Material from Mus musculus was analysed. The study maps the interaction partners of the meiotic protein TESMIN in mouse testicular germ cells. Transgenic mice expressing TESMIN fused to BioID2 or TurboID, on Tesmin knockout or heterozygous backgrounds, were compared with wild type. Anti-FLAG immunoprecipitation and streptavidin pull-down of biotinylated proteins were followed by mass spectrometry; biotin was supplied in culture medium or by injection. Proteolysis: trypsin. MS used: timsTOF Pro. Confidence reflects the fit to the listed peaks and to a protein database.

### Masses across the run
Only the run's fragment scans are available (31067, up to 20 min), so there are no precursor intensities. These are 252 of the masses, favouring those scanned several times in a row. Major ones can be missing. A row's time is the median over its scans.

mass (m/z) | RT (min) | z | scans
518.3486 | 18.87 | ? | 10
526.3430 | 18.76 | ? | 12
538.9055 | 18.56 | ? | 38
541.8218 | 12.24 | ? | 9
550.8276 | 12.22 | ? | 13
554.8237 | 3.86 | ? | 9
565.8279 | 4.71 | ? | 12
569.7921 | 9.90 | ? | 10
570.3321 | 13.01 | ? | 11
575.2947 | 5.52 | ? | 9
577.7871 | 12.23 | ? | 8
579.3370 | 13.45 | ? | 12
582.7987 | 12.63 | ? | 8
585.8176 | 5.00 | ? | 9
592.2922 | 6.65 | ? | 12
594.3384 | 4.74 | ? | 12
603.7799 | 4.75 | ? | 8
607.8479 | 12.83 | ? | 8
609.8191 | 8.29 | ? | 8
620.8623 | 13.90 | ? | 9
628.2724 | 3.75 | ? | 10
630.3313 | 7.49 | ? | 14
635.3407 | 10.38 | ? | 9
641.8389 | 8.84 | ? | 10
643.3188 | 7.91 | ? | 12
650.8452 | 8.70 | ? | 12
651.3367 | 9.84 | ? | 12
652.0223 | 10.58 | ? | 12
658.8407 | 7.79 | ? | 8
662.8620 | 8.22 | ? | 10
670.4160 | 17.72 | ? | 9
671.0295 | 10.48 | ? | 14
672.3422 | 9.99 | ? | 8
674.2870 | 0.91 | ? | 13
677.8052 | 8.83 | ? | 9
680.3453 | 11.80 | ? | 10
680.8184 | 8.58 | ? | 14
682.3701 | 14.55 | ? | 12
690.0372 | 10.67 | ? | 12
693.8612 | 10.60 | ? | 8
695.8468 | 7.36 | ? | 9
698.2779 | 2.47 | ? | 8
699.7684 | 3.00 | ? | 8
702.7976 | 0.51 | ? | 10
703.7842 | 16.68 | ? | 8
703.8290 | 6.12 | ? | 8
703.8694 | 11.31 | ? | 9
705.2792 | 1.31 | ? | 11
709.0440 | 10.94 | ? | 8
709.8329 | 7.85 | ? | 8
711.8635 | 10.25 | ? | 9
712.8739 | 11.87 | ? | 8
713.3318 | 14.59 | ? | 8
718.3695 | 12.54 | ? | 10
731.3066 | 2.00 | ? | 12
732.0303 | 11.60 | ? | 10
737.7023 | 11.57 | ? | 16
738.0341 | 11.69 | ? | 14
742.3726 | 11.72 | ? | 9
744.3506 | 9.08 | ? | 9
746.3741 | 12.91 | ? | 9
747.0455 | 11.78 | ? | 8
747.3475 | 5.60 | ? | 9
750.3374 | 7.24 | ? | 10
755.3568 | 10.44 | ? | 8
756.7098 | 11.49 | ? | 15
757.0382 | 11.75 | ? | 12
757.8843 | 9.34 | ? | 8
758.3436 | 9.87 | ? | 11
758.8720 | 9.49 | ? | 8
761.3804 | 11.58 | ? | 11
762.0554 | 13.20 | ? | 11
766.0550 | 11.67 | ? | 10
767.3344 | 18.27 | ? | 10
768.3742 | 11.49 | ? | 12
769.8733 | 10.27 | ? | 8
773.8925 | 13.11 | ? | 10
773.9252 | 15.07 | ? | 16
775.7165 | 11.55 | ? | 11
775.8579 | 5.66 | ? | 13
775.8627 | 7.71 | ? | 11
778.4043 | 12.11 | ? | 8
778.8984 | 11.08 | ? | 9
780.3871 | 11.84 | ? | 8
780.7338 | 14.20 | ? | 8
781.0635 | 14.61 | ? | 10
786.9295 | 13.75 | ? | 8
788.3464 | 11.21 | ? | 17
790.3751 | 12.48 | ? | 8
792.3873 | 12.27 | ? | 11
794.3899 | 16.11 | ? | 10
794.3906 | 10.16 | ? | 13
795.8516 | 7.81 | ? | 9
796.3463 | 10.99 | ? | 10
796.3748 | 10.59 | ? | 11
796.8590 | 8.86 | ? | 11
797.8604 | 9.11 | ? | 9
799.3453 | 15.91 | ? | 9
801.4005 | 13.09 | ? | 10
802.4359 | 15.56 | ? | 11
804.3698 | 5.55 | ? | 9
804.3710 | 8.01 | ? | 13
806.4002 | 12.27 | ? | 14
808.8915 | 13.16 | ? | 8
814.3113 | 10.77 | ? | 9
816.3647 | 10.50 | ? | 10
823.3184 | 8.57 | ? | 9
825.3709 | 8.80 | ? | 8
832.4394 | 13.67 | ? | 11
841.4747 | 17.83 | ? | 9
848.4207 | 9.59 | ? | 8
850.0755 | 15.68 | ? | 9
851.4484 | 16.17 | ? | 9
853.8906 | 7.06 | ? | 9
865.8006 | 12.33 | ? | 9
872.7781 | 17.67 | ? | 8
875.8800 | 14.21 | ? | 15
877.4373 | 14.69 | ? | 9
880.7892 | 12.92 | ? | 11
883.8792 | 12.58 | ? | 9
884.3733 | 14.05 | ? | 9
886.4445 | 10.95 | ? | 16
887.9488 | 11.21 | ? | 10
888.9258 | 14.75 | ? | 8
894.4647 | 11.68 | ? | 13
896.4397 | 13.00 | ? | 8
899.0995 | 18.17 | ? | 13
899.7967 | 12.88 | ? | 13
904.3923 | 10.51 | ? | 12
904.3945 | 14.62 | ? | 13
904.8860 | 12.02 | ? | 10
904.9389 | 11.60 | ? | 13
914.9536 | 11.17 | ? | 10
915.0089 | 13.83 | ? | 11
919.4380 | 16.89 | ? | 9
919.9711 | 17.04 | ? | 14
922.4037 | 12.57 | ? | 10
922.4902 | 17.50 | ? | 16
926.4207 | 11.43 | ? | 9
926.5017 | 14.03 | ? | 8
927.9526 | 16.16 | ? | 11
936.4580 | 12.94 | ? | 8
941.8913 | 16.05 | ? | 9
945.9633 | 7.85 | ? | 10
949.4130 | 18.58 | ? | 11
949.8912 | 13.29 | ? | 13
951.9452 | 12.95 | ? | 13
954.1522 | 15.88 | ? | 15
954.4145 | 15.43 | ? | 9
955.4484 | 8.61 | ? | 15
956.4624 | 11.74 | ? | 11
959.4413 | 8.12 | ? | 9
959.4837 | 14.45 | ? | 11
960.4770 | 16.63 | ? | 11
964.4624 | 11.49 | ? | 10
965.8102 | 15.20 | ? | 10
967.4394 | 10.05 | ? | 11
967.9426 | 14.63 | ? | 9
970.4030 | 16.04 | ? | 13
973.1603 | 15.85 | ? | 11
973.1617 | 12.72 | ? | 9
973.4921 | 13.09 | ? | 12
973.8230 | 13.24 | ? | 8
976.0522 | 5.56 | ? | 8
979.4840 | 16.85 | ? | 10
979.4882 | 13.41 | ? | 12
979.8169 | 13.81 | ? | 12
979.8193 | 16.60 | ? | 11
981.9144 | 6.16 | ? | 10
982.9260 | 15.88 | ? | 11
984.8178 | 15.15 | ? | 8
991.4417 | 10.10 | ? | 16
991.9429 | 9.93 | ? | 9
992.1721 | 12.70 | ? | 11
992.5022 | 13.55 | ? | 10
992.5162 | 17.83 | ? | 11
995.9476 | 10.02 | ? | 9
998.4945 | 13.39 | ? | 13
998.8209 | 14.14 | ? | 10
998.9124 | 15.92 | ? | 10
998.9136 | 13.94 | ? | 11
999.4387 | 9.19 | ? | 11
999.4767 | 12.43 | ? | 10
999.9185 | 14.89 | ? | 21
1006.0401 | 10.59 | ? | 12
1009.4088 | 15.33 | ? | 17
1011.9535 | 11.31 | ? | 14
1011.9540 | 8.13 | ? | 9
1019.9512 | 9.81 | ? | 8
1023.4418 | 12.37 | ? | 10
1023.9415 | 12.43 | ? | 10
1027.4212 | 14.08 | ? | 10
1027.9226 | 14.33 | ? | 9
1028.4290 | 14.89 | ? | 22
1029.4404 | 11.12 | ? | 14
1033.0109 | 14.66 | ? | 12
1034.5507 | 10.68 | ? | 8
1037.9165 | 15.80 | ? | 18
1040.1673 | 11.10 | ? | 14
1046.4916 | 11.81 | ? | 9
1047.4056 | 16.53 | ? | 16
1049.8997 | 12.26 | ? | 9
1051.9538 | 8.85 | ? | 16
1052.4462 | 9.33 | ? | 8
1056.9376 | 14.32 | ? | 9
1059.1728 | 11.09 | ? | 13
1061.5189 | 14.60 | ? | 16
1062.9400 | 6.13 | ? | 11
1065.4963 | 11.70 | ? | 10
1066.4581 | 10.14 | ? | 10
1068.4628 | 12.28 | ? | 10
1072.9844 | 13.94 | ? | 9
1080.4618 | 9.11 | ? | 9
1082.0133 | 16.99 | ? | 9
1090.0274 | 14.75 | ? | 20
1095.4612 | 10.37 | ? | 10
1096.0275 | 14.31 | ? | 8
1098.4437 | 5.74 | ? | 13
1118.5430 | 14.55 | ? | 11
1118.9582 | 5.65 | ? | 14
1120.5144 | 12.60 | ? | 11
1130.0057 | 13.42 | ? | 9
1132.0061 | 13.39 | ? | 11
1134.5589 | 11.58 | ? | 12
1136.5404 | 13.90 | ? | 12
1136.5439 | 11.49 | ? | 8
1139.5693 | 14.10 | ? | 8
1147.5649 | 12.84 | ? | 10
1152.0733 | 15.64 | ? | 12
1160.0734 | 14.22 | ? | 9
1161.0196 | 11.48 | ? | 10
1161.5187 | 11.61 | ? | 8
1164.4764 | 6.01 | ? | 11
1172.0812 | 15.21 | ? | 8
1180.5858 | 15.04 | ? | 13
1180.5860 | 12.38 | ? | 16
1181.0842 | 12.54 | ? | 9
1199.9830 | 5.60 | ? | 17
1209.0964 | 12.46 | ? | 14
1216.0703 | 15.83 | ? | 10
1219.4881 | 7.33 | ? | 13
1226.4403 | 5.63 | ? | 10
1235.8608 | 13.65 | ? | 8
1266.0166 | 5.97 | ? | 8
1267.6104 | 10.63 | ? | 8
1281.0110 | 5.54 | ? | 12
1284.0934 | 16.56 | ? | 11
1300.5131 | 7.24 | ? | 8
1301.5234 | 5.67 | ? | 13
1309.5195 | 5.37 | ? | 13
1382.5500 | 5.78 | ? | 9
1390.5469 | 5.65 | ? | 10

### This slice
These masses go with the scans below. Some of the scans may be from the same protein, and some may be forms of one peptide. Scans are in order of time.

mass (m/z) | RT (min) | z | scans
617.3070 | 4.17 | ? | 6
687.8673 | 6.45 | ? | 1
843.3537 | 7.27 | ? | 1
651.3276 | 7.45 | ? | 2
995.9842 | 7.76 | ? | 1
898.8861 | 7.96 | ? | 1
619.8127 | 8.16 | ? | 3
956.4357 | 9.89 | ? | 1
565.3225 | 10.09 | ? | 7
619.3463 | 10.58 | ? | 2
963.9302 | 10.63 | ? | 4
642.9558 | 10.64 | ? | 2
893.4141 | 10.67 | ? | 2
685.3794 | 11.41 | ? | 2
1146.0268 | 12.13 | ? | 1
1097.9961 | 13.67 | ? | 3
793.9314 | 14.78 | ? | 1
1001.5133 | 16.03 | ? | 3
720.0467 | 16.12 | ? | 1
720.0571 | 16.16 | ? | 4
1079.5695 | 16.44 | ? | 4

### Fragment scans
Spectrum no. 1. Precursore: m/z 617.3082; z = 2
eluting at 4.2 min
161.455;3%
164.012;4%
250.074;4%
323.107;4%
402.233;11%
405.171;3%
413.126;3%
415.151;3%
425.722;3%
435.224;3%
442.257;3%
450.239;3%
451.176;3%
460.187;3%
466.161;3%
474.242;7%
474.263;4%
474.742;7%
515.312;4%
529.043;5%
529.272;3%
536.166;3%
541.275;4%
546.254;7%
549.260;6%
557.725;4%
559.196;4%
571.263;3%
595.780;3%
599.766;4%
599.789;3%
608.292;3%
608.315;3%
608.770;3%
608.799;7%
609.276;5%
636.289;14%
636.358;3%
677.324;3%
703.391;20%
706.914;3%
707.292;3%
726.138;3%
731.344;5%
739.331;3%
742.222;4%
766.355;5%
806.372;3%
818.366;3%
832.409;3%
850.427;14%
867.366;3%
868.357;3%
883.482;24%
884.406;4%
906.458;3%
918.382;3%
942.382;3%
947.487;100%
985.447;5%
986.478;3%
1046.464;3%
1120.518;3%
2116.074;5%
Assignments: 402.233 y4, 425.722 y8++, 474.242 y9++, 474.742 y9++ iso1, 515.312 y5, 529.272 y10-H2O++, 546.254 int PM(ox)STL, 608.315 p-H2O++, 608.799 p-NH3++, 703.391 y7, 832.409 y8-H2O, 850.427 y8, 883.482 y9-CH4SO, 947.487 y9
Top hit: ASQPM(ox)STLPSAK - good, 90%
From: Ly6/PLAUR domain-containing protein 4 (Lypd4, Q8BVP6)

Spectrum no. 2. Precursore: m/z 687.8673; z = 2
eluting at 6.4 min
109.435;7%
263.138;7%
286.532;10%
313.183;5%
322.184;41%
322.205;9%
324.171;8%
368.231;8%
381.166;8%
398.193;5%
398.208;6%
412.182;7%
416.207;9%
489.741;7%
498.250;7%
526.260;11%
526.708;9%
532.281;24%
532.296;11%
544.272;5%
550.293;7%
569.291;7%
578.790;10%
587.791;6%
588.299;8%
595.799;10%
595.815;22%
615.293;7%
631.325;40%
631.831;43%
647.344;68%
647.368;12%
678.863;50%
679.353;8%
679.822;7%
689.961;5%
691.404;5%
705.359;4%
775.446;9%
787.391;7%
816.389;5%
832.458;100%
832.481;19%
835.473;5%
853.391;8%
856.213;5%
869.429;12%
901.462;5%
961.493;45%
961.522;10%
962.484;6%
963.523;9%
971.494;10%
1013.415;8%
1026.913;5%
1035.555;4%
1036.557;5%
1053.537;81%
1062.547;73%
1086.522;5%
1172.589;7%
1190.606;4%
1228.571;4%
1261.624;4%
Assignments: 313.183 b3, 322.184 y2, 416.207 int TEGK, 532.281 y4-H2O, 550.293 y4, 595.799 y10++, 631.325 y11++, 631.831 y11++ iso1, 647.344 y5, 678.863 p-H2O++, 679.353 p-NH3++, 775.446 y6, 832.458 y7, 961.493 y8, 1053.537 b10, 1062.547 y9, 1172.589 y10-H2O, 1190.606 y10
Top hit: IAQTEGKPLDFR - firm, 99%
From: Serine protease 55 (Prss55, Q14BX2)

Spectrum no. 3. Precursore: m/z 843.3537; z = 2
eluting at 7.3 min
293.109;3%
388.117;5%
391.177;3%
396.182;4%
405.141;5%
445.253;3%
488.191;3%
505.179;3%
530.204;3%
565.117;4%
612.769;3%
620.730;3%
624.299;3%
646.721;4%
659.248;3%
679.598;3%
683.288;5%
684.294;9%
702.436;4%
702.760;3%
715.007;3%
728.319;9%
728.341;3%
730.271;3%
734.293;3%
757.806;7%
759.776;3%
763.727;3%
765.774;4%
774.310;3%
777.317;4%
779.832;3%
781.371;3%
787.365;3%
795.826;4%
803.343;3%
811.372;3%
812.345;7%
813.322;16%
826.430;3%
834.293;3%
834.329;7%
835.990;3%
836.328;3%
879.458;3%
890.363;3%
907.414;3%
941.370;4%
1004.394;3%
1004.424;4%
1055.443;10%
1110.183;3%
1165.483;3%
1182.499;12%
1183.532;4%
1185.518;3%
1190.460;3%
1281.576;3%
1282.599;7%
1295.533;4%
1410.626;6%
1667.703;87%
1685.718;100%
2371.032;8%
Assignments: 388.117 b3-NH3, 391.177 y3, 405.141 b3, 683.288 y5, 728.319 b6-NH3, 812.345 y6, 941.370 y7, 1165.483 y9-NH3, 1182.499 y9, 1281.576 y10, 1295.533 b10, 1410.626 y11, 1685.718 p
Top hit: QM(ox)EVQLEEEYEDK - good, 90%
From: Unconventional myosin-XVIIIa (Myo18a, Q9JMH9)

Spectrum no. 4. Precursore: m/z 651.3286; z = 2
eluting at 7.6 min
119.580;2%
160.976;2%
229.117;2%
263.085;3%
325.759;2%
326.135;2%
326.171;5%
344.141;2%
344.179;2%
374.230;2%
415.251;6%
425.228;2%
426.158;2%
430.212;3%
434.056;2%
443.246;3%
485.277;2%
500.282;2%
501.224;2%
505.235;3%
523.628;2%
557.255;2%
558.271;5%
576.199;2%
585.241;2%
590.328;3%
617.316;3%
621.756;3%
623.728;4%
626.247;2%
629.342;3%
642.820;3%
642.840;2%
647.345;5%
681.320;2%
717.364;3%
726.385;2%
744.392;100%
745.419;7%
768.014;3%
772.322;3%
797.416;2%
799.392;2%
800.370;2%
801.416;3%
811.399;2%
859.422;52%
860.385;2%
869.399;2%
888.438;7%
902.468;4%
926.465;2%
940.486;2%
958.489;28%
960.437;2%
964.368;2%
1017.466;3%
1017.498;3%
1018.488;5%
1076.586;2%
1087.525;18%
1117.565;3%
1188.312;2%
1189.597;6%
Assignments: 229.117 int EV, 326.135 int EVD-H2O, 326.171 b3-H2O, 344.141 int EVD, 344.179 b3, 415.251 a4, 425.228 b4-H2O, 430.212 y9++, 443.246 b4, 485.277 y5-H2O, 558.271 b5, 590.328 y6, 629.342 y7-H2O, 642.820 p-NH3++, 647.345 y7, 726.385 y8-H2O, 744.392 y8, 799.392 b8, 859.422 y9, 940.486 y10-H2O, 958.489 y10, 1087.525 y11
Top hit: ITEVDPGSLSAGR - firm, 99%
From: Serine protease 43 (Prss43, Q76HL1)

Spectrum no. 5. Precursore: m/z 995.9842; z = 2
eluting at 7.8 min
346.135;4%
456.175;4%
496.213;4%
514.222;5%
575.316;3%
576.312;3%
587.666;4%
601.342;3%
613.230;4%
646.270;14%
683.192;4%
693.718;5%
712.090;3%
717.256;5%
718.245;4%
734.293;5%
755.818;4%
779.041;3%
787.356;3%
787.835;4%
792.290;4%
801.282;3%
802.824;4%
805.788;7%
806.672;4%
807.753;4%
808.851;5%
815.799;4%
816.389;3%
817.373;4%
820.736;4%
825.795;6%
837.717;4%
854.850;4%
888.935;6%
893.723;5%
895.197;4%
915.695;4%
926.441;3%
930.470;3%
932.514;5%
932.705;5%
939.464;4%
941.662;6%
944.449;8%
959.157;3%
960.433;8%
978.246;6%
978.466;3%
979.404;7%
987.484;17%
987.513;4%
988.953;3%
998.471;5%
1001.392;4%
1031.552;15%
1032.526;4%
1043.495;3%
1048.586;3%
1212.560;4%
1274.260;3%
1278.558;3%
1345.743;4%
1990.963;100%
Assignments: 514.222 b5-H2O, 575.316 y5, 646.270 b6, 930.470 y17-NH3++, 960.433 b9, 987.484 p-NH3++, 1031.552 y9, 1043.495 b10-H2O
Top hit: NTSTQNSNITNQISNINK - tentative, 60%
From: Predicted gene 3685 (Gm3685, A0AA74KSY8), if the peptide is right

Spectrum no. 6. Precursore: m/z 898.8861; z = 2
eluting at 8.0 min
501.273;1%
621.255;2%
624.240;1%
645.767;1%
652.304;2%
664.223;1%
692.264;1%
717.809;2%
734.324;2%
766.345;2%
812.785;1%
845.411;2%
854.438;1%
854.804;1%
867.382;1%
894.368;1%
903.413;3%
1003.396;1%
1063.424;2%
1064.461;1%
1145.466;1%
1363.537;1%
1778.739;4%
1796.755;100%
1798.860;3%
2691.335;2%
Assignments: 621.255 b6, 645.767 b11-H2O++, 652.304 y5, 717.809 y11++, 734.324 b7, 766.345 y6, 894.368 b8, 903.413 y7, 1063.424 y8, 1145.466 b10, 1796.755 p
Top hit: GASFEELC(cam)HNYAQDR - good, 90%
From: Unconventional myosin-XVIIIa (Myo18a, Q9JMH9)

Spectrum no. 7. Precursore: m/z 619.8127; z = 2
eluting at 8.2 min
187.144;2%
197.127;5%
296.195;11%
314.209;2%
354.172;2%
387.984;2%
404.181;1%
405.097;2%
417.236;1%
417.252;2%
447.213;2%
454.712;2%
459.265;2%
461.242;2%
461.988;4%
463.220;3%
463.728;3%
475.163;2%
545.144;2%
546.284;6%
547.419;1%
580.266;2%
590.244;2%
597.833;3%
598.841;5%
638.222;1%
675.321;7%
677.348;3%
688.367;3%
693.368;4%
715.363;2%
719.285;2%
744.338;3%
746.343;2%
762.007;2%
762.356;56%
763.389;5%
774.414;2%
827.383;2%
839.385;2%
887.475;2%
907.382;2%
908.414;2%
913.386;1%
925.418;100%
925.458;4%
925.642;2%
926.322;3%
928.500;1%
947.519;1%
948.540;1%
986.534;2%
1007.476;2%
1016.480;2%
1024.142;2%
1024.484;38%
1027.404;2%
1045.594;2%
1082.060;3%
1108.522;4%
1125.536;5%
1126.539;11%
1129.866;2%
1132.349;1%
Assignments: 187.144 a2, 197.127 b2-H2O, 296.195 b3-H2O, 314.209 b3, 417.236 y3, 463.220 y7++, 475.163 int SEEE, 546.284 y4, 675.321 y5, 744.338 y6-H2O, 762.356 y6, 925.418 y7, 1024.484 y8, 1108.522 y9-NH3, 1125.536 y9
Top hit: LTVYSEEELR - firm, 99%
From: Pericentriolar material 1 protein (Pcm1, Q9R0L6)

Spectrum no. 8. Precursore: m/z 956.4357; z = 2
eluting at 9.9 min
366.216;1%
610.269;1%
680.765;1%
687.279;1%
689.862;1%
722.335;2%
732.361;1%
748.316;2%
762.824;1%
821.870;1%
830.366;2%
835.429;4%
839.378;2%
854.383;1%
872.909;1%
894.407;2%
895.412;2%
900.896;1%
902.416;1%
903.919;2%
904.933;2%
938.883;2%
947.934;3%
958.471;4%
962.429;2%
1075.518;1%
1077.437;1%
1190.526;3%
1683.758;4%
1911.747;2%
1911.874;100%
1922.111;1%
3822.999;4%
Assignments: 722.335 b7, 748.316 y6, 835.429 b8, 947.934 p-NH3++, 962.429 y8, 1077.437 y9, 1190.526 y10, 1683.758 y15, 1911.874 p
Top hit: LDHDGAILDVDEDDIEK - good, 90%
From: Unconventional myosin-XVIIIa (Myo18a, Q9JMH9)

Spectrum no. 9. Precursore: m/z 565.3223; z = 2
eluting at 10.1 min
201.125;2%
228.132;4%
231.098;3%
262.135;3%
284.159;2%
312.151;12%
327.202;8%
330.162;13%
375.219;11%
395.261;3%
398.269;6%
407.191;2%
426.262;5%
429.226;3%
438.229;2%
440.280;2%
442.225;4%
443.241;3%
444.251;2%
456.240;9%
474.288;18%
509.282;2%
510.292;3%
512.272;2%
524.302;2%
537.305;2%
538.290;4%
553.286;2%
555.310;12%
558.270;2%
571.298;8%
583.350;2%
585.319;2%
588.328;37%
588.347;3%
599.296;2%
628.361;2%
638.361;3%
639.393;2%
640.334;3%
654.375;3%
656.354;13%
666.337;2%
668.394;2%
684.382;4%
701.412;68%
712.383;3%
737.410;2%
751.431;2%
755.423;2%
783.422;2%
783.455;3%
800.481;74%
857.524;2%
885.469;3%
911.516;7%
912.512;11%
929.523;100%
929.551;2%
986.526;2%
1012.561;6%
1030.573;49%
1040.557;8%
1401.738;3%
Assignments: 201.125 b2, 228.132 int IN, 262.135 y2, 312.151 b3-H2O, 327.202 int VIN, 330.162 b3, 375.219 y3, 429.226 b4, 440.280 int INVL, 442.225 int NVLD, 456.240 int EVIN, 474.288 y4, 524.302 b5-H2O, 571.298 y5-NH3, 588.328 y5, 628.361 a6, 656.354 b6, 684.382 y6-NH3, 701.412 y6, 737.410 b7-H2O, 755.423 b7, 783.455 y7-NH3, 800.481 y7, 911.516 y8-H2O, 929.523 y8, 1012.561 y9-H2O, 1030.573 y9
Top hit: VTEVINVLDK - firm, 99%
From: Ly6/PLAUR domain-containing protein 4 (Lypd4, Q8BVP6)

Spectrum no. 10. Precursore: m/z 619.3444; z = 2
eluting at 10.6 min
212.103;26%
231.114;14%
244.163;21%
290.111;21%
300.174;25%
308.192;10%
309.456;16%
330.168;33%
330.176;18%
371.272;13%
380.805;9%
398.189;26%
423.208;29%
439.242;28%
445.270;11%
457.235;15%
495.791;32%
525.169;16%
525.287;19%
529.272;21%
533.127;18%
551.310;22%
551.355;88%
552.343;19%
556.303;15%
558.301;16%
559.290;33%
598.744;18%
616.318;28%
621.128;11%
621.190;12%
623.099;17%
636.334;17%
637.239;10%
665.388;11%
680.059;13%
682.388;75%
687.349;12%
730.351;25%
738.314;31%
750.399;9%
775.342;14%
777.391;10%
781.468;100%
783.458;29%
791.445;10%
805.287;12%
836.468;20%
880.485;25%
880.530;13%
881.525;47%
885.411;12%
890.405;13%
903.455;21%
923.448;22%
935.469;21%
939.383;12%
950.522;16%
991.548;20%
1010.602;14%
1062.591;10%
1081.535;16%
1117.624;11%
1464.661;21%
Assignments: 212.103 b3-H2O, 244.163 y2, 457.235 b5, 551.355 y5, 556.303 b6, 682.388 y6, 687.349 b7, 781.468 y7, 880.530 y8, 991.548 y9-NH3, 1062.591 y10-NH3
Top hit: ASAQVVMPPIPK - good, 90%
From: Protein FAM78A (Fam78a, Q8C552)

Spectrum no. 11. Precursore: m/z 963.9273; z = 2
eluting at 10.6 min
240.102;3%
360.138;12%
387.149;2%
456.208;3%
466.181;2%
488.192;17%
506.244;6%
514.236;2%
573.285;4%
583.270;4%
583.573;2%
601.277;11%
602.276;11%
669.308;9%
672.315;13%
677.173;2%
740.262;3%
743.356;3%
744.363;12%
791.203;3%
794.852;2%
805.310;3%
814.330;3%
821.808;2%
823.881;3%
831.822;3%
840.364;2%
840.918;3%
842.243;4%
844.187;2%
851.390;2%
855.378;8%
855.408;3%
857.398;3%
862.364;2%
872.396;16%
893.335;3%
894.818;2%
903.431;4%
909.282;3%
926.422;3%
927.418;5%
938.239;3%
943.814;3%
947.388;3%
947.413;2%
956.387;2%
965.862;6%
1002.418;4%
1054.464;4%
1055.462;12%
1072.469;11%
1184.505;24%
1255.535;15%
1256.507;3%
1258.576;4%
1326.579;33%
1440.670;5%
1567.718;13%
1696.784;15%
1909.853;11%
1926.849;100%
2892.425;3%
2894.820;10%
Assignments: 360.138 b3, 387.149 int EEQ, 488.192 b4, 506.244 y4, 573.285 a5, 583.270 b5-H2O, 601.277 b5, 669.308 y5, 672.315 b6, 743.356 b7, 840.364 y14-NH3++, 855.378 y6, 872.396 b8, 926.422 y7, 1054.464 b10-H2O, 1055.462 y8, 1072.469 b10, 1184.505 y9, 1255.535 y10, 1326.579 y11, 1567.718 y13, 1696.784 y14, 1926.849 p
Top hit: TEEQIAAEEAWYETEK - firm, 99%
From: Unconventional myosin-XVIIIa (Myo18a, Q9JMH9)

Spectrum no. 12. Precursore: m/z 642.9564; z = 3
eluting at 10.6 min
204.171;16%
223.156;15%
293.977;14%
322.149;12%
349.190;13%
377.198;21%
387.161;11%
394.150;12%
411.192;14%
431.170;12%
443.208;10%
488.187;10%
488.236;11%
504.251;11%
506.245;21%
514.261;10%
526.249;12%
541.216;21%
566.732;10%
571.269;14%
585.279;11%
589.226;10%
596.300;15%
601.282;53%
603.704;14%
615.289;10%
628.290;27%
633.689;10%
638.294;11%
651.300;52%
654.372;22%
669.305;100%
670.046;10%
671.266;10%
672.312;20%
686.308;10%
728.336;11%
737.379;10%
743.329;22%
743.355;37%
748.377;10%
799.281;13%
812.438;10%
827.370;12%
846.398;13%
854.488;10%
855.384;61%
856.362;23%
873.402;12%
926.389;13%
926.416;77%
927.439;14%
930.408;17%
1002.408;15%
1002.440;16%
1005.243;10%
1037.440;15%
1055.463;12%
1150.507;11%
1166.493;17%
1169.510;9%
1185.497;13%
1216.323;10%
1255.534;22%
The same neutral mass as scan 11, at another charge and at about the same time. The peaks in common include scan 11's b6, b7, y4, y5, y6, y7, y8 and y10.
Assignments: 377.198 y3, 387.161 int EAW, 488.187 b4, 488.236 y4-H2O, 506.245 y4, 601.282 b5, 628.290 y10++, 651.300 y5-H2O, 669.305 y5, 672.312 b6, 743.355 b7, 855.384 y6, 926.416 y7, 1037.440 y8-H2O, 1055.463 y8, 1166.493 y9-H2O, 1255.534 y10
Top hit: TEEQIAAEEAWYETEK - firm, 99%
From: Unconventional myosin-XVIIIa (Myo18a, Q9JMH9)

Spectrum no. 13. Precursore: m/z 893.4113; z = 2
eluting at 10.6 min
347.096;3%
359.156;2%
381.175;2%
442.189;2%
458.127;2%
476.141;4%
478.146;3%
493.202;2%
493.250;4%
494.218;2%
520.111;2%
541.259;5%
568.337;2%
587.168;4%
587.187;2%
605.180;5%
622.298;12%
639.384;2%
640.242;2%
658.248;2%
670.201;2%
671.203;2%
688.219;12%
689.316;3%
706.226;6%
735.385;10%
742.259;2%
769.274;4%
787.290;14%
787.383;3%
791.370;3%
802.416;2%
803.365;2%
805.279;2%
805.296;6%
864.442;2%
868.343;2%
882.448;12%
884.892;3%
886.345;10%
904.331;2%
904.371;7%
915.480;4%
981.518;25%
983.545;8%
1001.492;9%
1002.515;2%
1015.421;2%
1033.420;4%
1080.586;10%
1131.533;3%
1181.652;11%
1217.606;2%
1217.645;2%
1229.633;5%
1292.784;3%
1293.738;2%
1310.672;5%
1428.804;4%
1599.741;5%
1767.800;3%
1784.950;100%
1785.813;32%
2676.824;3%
Assignments: 347.096 b3, 458.127 b4-H2O, 476.141 b4, 493.250 y5, 587.168 b5-H2O, 605.180 b5, 622.298 y6, 688.219 b6-H2O, 706.226 b6, 735.385 y7, 787.290 b7-H2O, 791.370 y14-H2O++, 805.296 b7, 864.442 y8-H2O, 882.448 y8, 884.892 p-NH3++, 886.345 b8-H2O, 904.371 b8, 981.518 y9, 1033.420 b9-H2O, 1080.586 y10, 1310.672 y12, 1599.741 y14, 1785.813 p
Top hit: EGC(cam)EETVVFIETGTSK - firm, 99%
From: Ly6/PLAUR domain-containing protein 4 (Lypd4, Q8BVP6)

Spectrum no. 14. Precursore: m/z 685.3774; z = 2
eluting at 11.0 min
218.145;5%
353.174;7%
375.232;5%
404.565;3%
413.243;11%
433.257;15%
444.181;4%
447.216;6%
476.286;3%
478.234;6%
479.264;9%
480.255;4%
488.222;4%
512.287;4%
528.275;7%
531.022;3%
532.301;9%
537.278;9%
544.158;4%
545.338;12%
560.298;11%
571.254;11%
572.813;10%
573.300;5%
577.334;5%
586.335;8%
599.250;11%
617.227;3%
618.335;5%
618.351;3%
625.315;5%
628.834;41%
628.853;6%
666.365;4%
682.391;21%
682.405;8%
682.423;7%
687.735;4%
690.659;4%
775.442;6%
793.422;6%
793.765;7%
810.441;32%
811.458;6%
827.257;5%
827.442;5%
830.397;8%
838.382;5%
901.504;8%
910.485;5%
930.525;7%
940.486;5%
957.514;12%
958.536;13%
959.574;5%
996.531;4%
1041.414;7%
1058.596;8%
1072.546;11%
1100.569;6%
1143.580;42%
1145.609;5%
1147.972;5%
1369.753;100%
Assignments: 375.232 y3, 413.243 b4, 479.264 y8++, 545.338 y5, 560.298 b5, 628.834 y11++, 682.405 y6, 793.422 y7-NH3, 810.441 y7, 940.486 y8-NH3, 957.514 y8, 1072.546 y9, 1143.580 y10, 1369.753 p
Top hit: LLADFQHIGSIR - firm, 99%
From: Ly6/PLAUR domain-containing protein 4 (Lypd4, Q8BVP6)

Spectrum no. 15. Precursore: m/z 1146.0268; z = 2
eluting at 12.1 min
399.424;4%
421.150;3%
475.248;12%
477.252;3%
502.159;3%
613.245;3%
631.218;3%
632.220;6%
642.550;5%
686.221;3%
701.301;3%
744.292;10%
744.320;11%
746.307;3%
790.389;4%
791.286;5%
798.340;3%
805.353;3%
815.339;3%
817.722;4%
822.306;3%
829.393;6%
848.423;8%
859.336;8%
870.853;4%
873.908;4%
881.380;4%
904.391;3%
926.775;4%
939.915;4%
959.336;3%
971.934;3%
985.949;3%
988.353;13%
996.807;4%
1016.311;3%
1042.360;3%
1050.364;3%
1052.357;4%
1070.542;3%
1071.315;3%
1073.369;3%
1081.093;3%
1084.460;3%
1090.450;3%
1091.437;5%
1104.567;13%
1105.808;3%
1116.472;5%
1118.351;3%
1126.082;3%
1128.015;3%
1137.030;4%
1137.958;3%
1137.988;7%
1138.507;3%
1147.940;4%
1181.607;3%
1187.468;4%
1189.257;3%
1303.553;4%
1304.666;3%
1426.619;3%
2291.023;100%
Assignments: 475.248 y4, 631.218 b5, 744.292 b6, 859.336 b7, 1104.567 y10, 1137.030 p-H2O++, 1187.468 b10, 2291.023 p
Top hit: DQEEELDEQAGSIQMLEQAK - good, 90%
From: Unconventional myosin-XVIIIa (Myo18a, Q9JMH9)

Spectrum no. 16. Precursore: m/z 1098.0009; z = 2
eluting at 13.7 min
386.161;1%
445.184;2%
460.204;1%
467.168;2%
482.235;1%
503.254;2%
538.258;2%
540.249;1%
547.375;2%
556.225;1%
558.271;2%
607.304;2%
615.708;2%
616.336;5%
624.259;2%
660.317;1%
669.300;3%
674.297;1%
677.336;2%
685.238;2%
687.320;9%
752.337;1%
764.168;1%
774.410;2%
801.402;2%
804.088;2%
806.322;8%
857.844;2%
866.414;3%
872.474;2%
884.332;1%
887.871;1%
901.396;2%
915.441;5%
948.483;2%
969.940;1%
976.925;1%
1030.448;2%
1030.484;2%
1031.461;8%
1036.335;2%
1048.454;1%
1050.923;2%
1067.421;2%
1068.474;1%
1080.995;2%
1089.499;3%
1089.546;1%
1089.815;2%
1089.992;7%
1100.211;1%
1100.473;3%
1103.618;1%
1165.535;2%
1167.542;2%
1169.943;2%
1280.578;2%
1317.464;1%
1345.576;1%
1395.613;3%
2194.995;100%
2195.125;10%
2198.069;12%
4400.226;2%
Assignments: 503.254 y4, 558.271 b5, 616.336 y5, 669.300 b6-H2O, 687.320 b6, 866.414 y7, 915.441 b8, 976.925 y17++, 1030.448 b9, 1068.474 y9, 1089.499 p-NH3++, 1165.535 y10, 1280.578 y11, 1395.613 y12
Top hit: ELDLSELDDPDSSYLQEAR - firm, 99%
From: Death domain-associated protein 6 (Daxx, Q3UKR0)

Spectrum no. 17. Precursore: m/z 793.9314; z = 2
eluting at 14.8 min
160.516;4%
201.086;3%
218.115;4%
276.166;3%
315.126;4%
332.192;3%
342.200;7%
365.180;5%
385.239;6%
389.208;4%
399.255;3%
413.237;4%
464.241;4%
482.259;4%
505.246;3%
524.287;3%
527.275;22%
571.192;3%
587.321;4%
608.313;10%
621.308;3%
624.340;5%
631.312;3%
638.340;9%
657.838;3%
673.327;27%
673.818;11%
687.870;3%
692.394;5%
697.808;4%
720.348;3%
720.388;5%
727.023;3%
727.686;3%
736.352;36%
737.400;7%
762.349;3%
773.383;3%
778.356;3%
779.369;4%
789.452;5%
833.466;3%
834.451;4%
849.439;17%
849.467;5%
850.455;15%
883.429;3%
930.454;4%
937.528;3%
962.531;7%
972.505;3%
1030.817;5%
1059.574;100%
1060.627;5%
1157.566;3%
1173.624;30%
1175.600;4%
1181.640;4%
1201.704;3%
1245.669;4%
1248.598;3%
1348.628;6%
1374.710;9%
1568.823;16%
Assignments: 201.086 int EA, 315.126 int EAN, 332.192 y3, 342.200 b3, 385.239 a4, 389.208 y4, 413.237 b4, 527.275 b5, 587.321 y11++, 624.340 b6, 720.388 b7-NH3, 736.352 y7, 833.466 b8-NH3, 849.439 y8, 962.531 y9, 1059.574 y10, 1173.624 y11
Top hit: IVEANPLLEAFGNAK picked at isotope +1 - good, 90%
From: Unconventional myosin-VI (Myo6, Q64331)

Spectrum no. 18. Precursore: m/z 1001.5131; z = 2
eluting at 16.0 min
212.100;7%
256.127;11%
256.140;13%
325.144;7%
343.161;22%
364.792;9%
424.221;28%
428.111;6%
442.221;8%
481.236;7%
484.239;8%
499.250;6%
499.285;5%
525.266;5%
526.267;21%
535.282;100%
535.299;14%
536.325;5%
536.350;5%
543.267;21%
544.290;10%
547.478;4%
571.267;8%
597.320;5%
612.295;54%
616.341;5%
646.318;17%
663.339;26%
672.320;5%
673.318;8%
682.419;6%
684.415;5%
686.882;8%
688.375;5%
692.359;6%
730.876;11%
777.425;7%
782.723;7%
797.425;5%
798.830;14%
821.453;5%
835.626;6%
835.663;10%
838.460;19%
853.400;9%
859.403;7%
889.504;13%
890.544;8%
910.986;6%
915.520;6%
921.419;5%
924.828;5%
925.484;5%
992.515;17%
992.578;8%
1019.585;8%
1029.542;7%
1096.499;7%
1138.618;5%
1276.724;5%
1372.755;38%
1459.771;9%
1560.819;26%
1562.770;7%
Assignments: 256.127 b3, 325.144 b4-H2O, 343.161 b4, 424.221 b5-H2O, 442.221 b5, 484.239 int PGSLE, 525.266 b6-H2O, 535.282 y5, 543.267 b6, 597.320 int PGSLEL, 612.295 b7-H2O, 646.318 y6-NH3, 663.339 y6, 686.882 y13++, 821.453 y16-H2O++, 853.400 b10-H2O, 889.504 y8, 992.515 p-H2O++, 1372.755 y13, 1459.771 y14, 1560.819 y15
Top hit: (ac)-AAASVTSPGSLELLQPGFSK - good, 90%
From: TNF receptor-associated factor 2 (Traf2, P39429)

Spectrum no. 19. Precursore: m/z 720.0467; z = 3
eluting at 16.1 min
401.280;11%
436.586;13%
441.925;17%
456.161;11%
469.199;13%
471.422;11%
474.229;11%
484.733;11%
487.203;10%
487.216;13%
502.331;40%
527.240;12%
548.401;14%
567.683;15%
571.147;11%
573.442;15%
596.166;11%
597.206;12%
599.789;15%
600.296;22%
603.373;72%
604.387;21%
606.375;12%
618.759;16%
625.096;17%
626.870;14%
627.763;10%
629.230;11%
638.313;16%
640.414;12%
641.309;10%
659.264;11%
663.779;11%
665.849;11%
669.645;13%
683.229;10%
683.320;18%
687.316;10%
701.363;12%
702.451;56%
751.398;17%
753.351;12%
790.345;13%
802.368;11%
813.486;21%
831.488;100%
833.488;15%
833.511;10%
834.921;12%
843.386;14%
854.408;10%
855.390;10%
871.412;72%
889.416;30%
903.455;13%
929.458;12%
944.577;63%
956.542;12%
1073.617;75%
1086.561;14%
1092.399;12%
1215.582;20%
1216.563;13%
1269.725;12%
Assignments: 401.280 y3, 469.199 b5-H2O, 487.216 b5, 502.331 y4, 600.296 b6, 603.373 y5, 626.870 y11-NH3++, 683.320 b7-H2O, 702.451 y6, 813.486 y7-H2O, 831.488 y7, 871.412 b9-H2O, 889.416 b9, 944.577 y8, 1073.617 y9, 1269.725 y11
Top hit: VGTNDLTTSPVELEVTTIIR - good, 90%
From: Serine protease 55 (Prss55, Q14BX2)

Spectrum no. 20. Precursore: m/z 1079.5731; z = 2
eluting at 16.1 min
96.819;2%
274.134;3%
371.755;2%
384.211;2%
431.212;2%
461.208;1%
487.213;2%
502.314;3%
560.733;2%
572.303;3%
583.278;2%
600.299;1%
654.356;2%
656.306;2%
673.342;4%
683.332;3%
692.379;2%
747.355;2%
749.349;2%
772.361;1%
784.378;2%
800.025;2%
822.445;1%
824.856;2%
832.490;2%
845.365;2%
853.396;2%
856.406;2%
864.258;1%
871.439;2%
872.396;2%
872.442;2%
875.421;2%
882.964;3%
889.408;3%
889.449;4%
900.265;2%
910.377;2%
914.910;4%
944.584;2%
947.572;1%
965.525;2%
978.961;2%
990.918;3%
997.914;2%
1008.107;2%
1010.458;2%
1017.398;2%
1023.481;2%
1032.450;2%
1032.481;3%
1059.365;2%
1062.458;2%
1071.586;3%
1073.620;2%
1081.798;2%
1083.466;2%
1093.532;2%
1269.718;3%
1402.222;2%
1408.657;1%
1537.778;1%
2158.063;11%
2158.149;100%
The same neutral mass as scan 19, at another charge and at about the same time. The peaks in common include scan 19's b5, b6, y8, y9 and y11.
Assignments: 487.213 b5, 572.303 a6, 583.278 b6-NH3, 600.299 b6, 683.332 b7-H2O, 784.378 b8-H2O, 872.396 b9-NH3, 944.584 y8, 1073.620 y9, 1269.718 y11, 1537.778 b15-H2O, 2158.149 p
Top hit: VGTNDLTTSPVELEVTTIIR - good, 90%
From: Serine protease 55 (Prss55, Q14BX2)

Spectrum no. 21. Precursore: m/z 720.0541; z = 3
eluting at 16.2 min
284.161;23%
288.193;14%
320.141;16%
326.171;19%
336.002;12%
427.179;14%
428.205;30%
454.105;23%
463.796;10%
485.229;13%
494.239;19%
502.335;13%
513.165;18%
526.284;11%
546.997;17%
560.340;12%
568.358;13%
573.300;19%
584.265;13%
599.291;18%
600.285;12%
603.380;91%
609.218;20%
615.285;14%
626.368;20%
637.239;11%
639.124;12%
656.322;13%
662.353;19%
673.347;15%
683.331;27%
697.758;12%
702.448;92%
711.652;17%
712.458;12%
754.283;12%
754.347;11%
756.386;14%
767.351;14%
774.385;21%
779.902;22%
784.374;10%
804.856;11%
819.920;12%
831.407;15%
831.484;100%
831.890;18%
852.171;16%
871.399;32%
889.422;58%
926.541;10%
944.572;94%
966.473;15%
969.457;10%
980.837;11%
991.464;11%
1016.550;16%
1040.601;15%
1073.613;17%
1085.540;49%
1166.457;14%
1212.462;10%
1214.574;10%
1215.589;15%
Same precursor as scan 19 and at about the same time. Shared peaks include that scan's b9, y4, y5, y6, y7, y8 and y9.
Assignments: 284.161 int SPV, 326.171 int PVE, 502.335 y4, 603.380 y5, 626.368 y11-H2O++, 683.331 b7-H2O, 702.448 y6, 784.374 b8-H2O, 831.484 y7, 889.422 b9, 944.572 y8, 1073.613 y9, 1085.540 b11, 1214.574 b12
Top hit: VGTNDLTTSPVELEVTTIIR - good, 90%
From: Serine protease 55 (Prss55, Q14BX2)

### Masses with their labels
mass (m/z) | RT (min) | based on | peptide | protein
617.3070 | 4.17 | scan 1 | ASQPM(ox)STLPSAK | Lypd4
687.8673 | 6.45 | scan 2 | IAQTEGKPLDFR | Prss55
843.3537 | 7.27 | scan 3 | QM(ox)EVQLEEEYEDK | Myo18a
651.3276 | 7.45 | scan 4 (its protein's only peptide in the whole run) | ITEVDPGSLSAGR | Prss43 (rests on one peptide)
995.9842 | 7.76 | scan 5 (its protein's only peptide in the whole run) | NTSTQNSNITNQISNINK (uncertain) | Predicted gene 3685 (A0AA74KSY8), if the peptide is right (rests on one peptide)
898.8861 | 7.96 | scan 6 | GASFEELC(cam)HNYAQDR | Myo18a
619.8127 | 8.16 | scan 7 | LTVYSEEELR | Pcm1
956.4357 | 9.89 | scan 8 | LDHDGAILDVDEDDIEK | Myo18a
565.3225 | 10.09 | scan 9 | VTEVINVLDK | Lypd4
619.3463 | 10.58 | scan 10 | ASAQVVMPPIPK | Fam78a
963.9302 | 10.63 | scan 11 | TEEQIAAEEAWYETEK | Myo18a
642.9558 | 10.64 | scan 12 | TEEQIAAEEAWYETEK | Myo18a
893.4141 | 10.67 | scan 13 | EGC(cam)EETVVFIETGTSK | Lypd4
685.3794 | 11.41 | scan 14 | LLADFQHIGSIR | Lypd4
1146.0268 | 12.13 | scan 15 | DQEEELDEQAGSIQMLEQAK | Myo18a
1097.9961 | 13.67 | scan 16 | ELDLSELDDPDSSYLQEAR | Daxx
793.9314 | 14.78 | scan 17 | IVEANPLLEAFGNAK picked at isotope +1 | Myo6
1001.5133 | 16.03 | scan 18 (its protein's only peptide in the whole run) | (ac)-AAASVTSPGSLELLQPGFSK | Traf2 (rests on one peptide)
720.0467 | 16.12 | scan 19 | VGTNDLTTSPVELEVTTIIR | Prss55
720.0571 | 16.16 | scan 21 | VGTNDLTTSPVELEVTTIIR | Prss55
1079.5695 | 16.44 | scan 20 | VGTNDLTTSPVELEVTTIIR | Prss55

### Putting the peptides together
- Scans 1, 9, 13 and 14: 4 peptides of Ly6/PLAUR domain-containing protein 4 (Lypd4, Q8BVP6). These scans cover residues 59-74, 129-140 and 198-219 of its 246 residues.
- Scans 2, 19, 20 and 21: 2 peptides of Serine protease 55 (Prss55, Q14BX2). These scans cover residues 91-110 and 264-275 of its 321 residues.
- Scans 3, 6, 8, 11, 12 and 15: 5 peptides of Unconventional myosin-XVIIIa (Myo18a, Q9JMH9). These scans cover residues 336-351, 382-398, 802-816, 1549-1568 and 1606-1618 of its 2050 residues.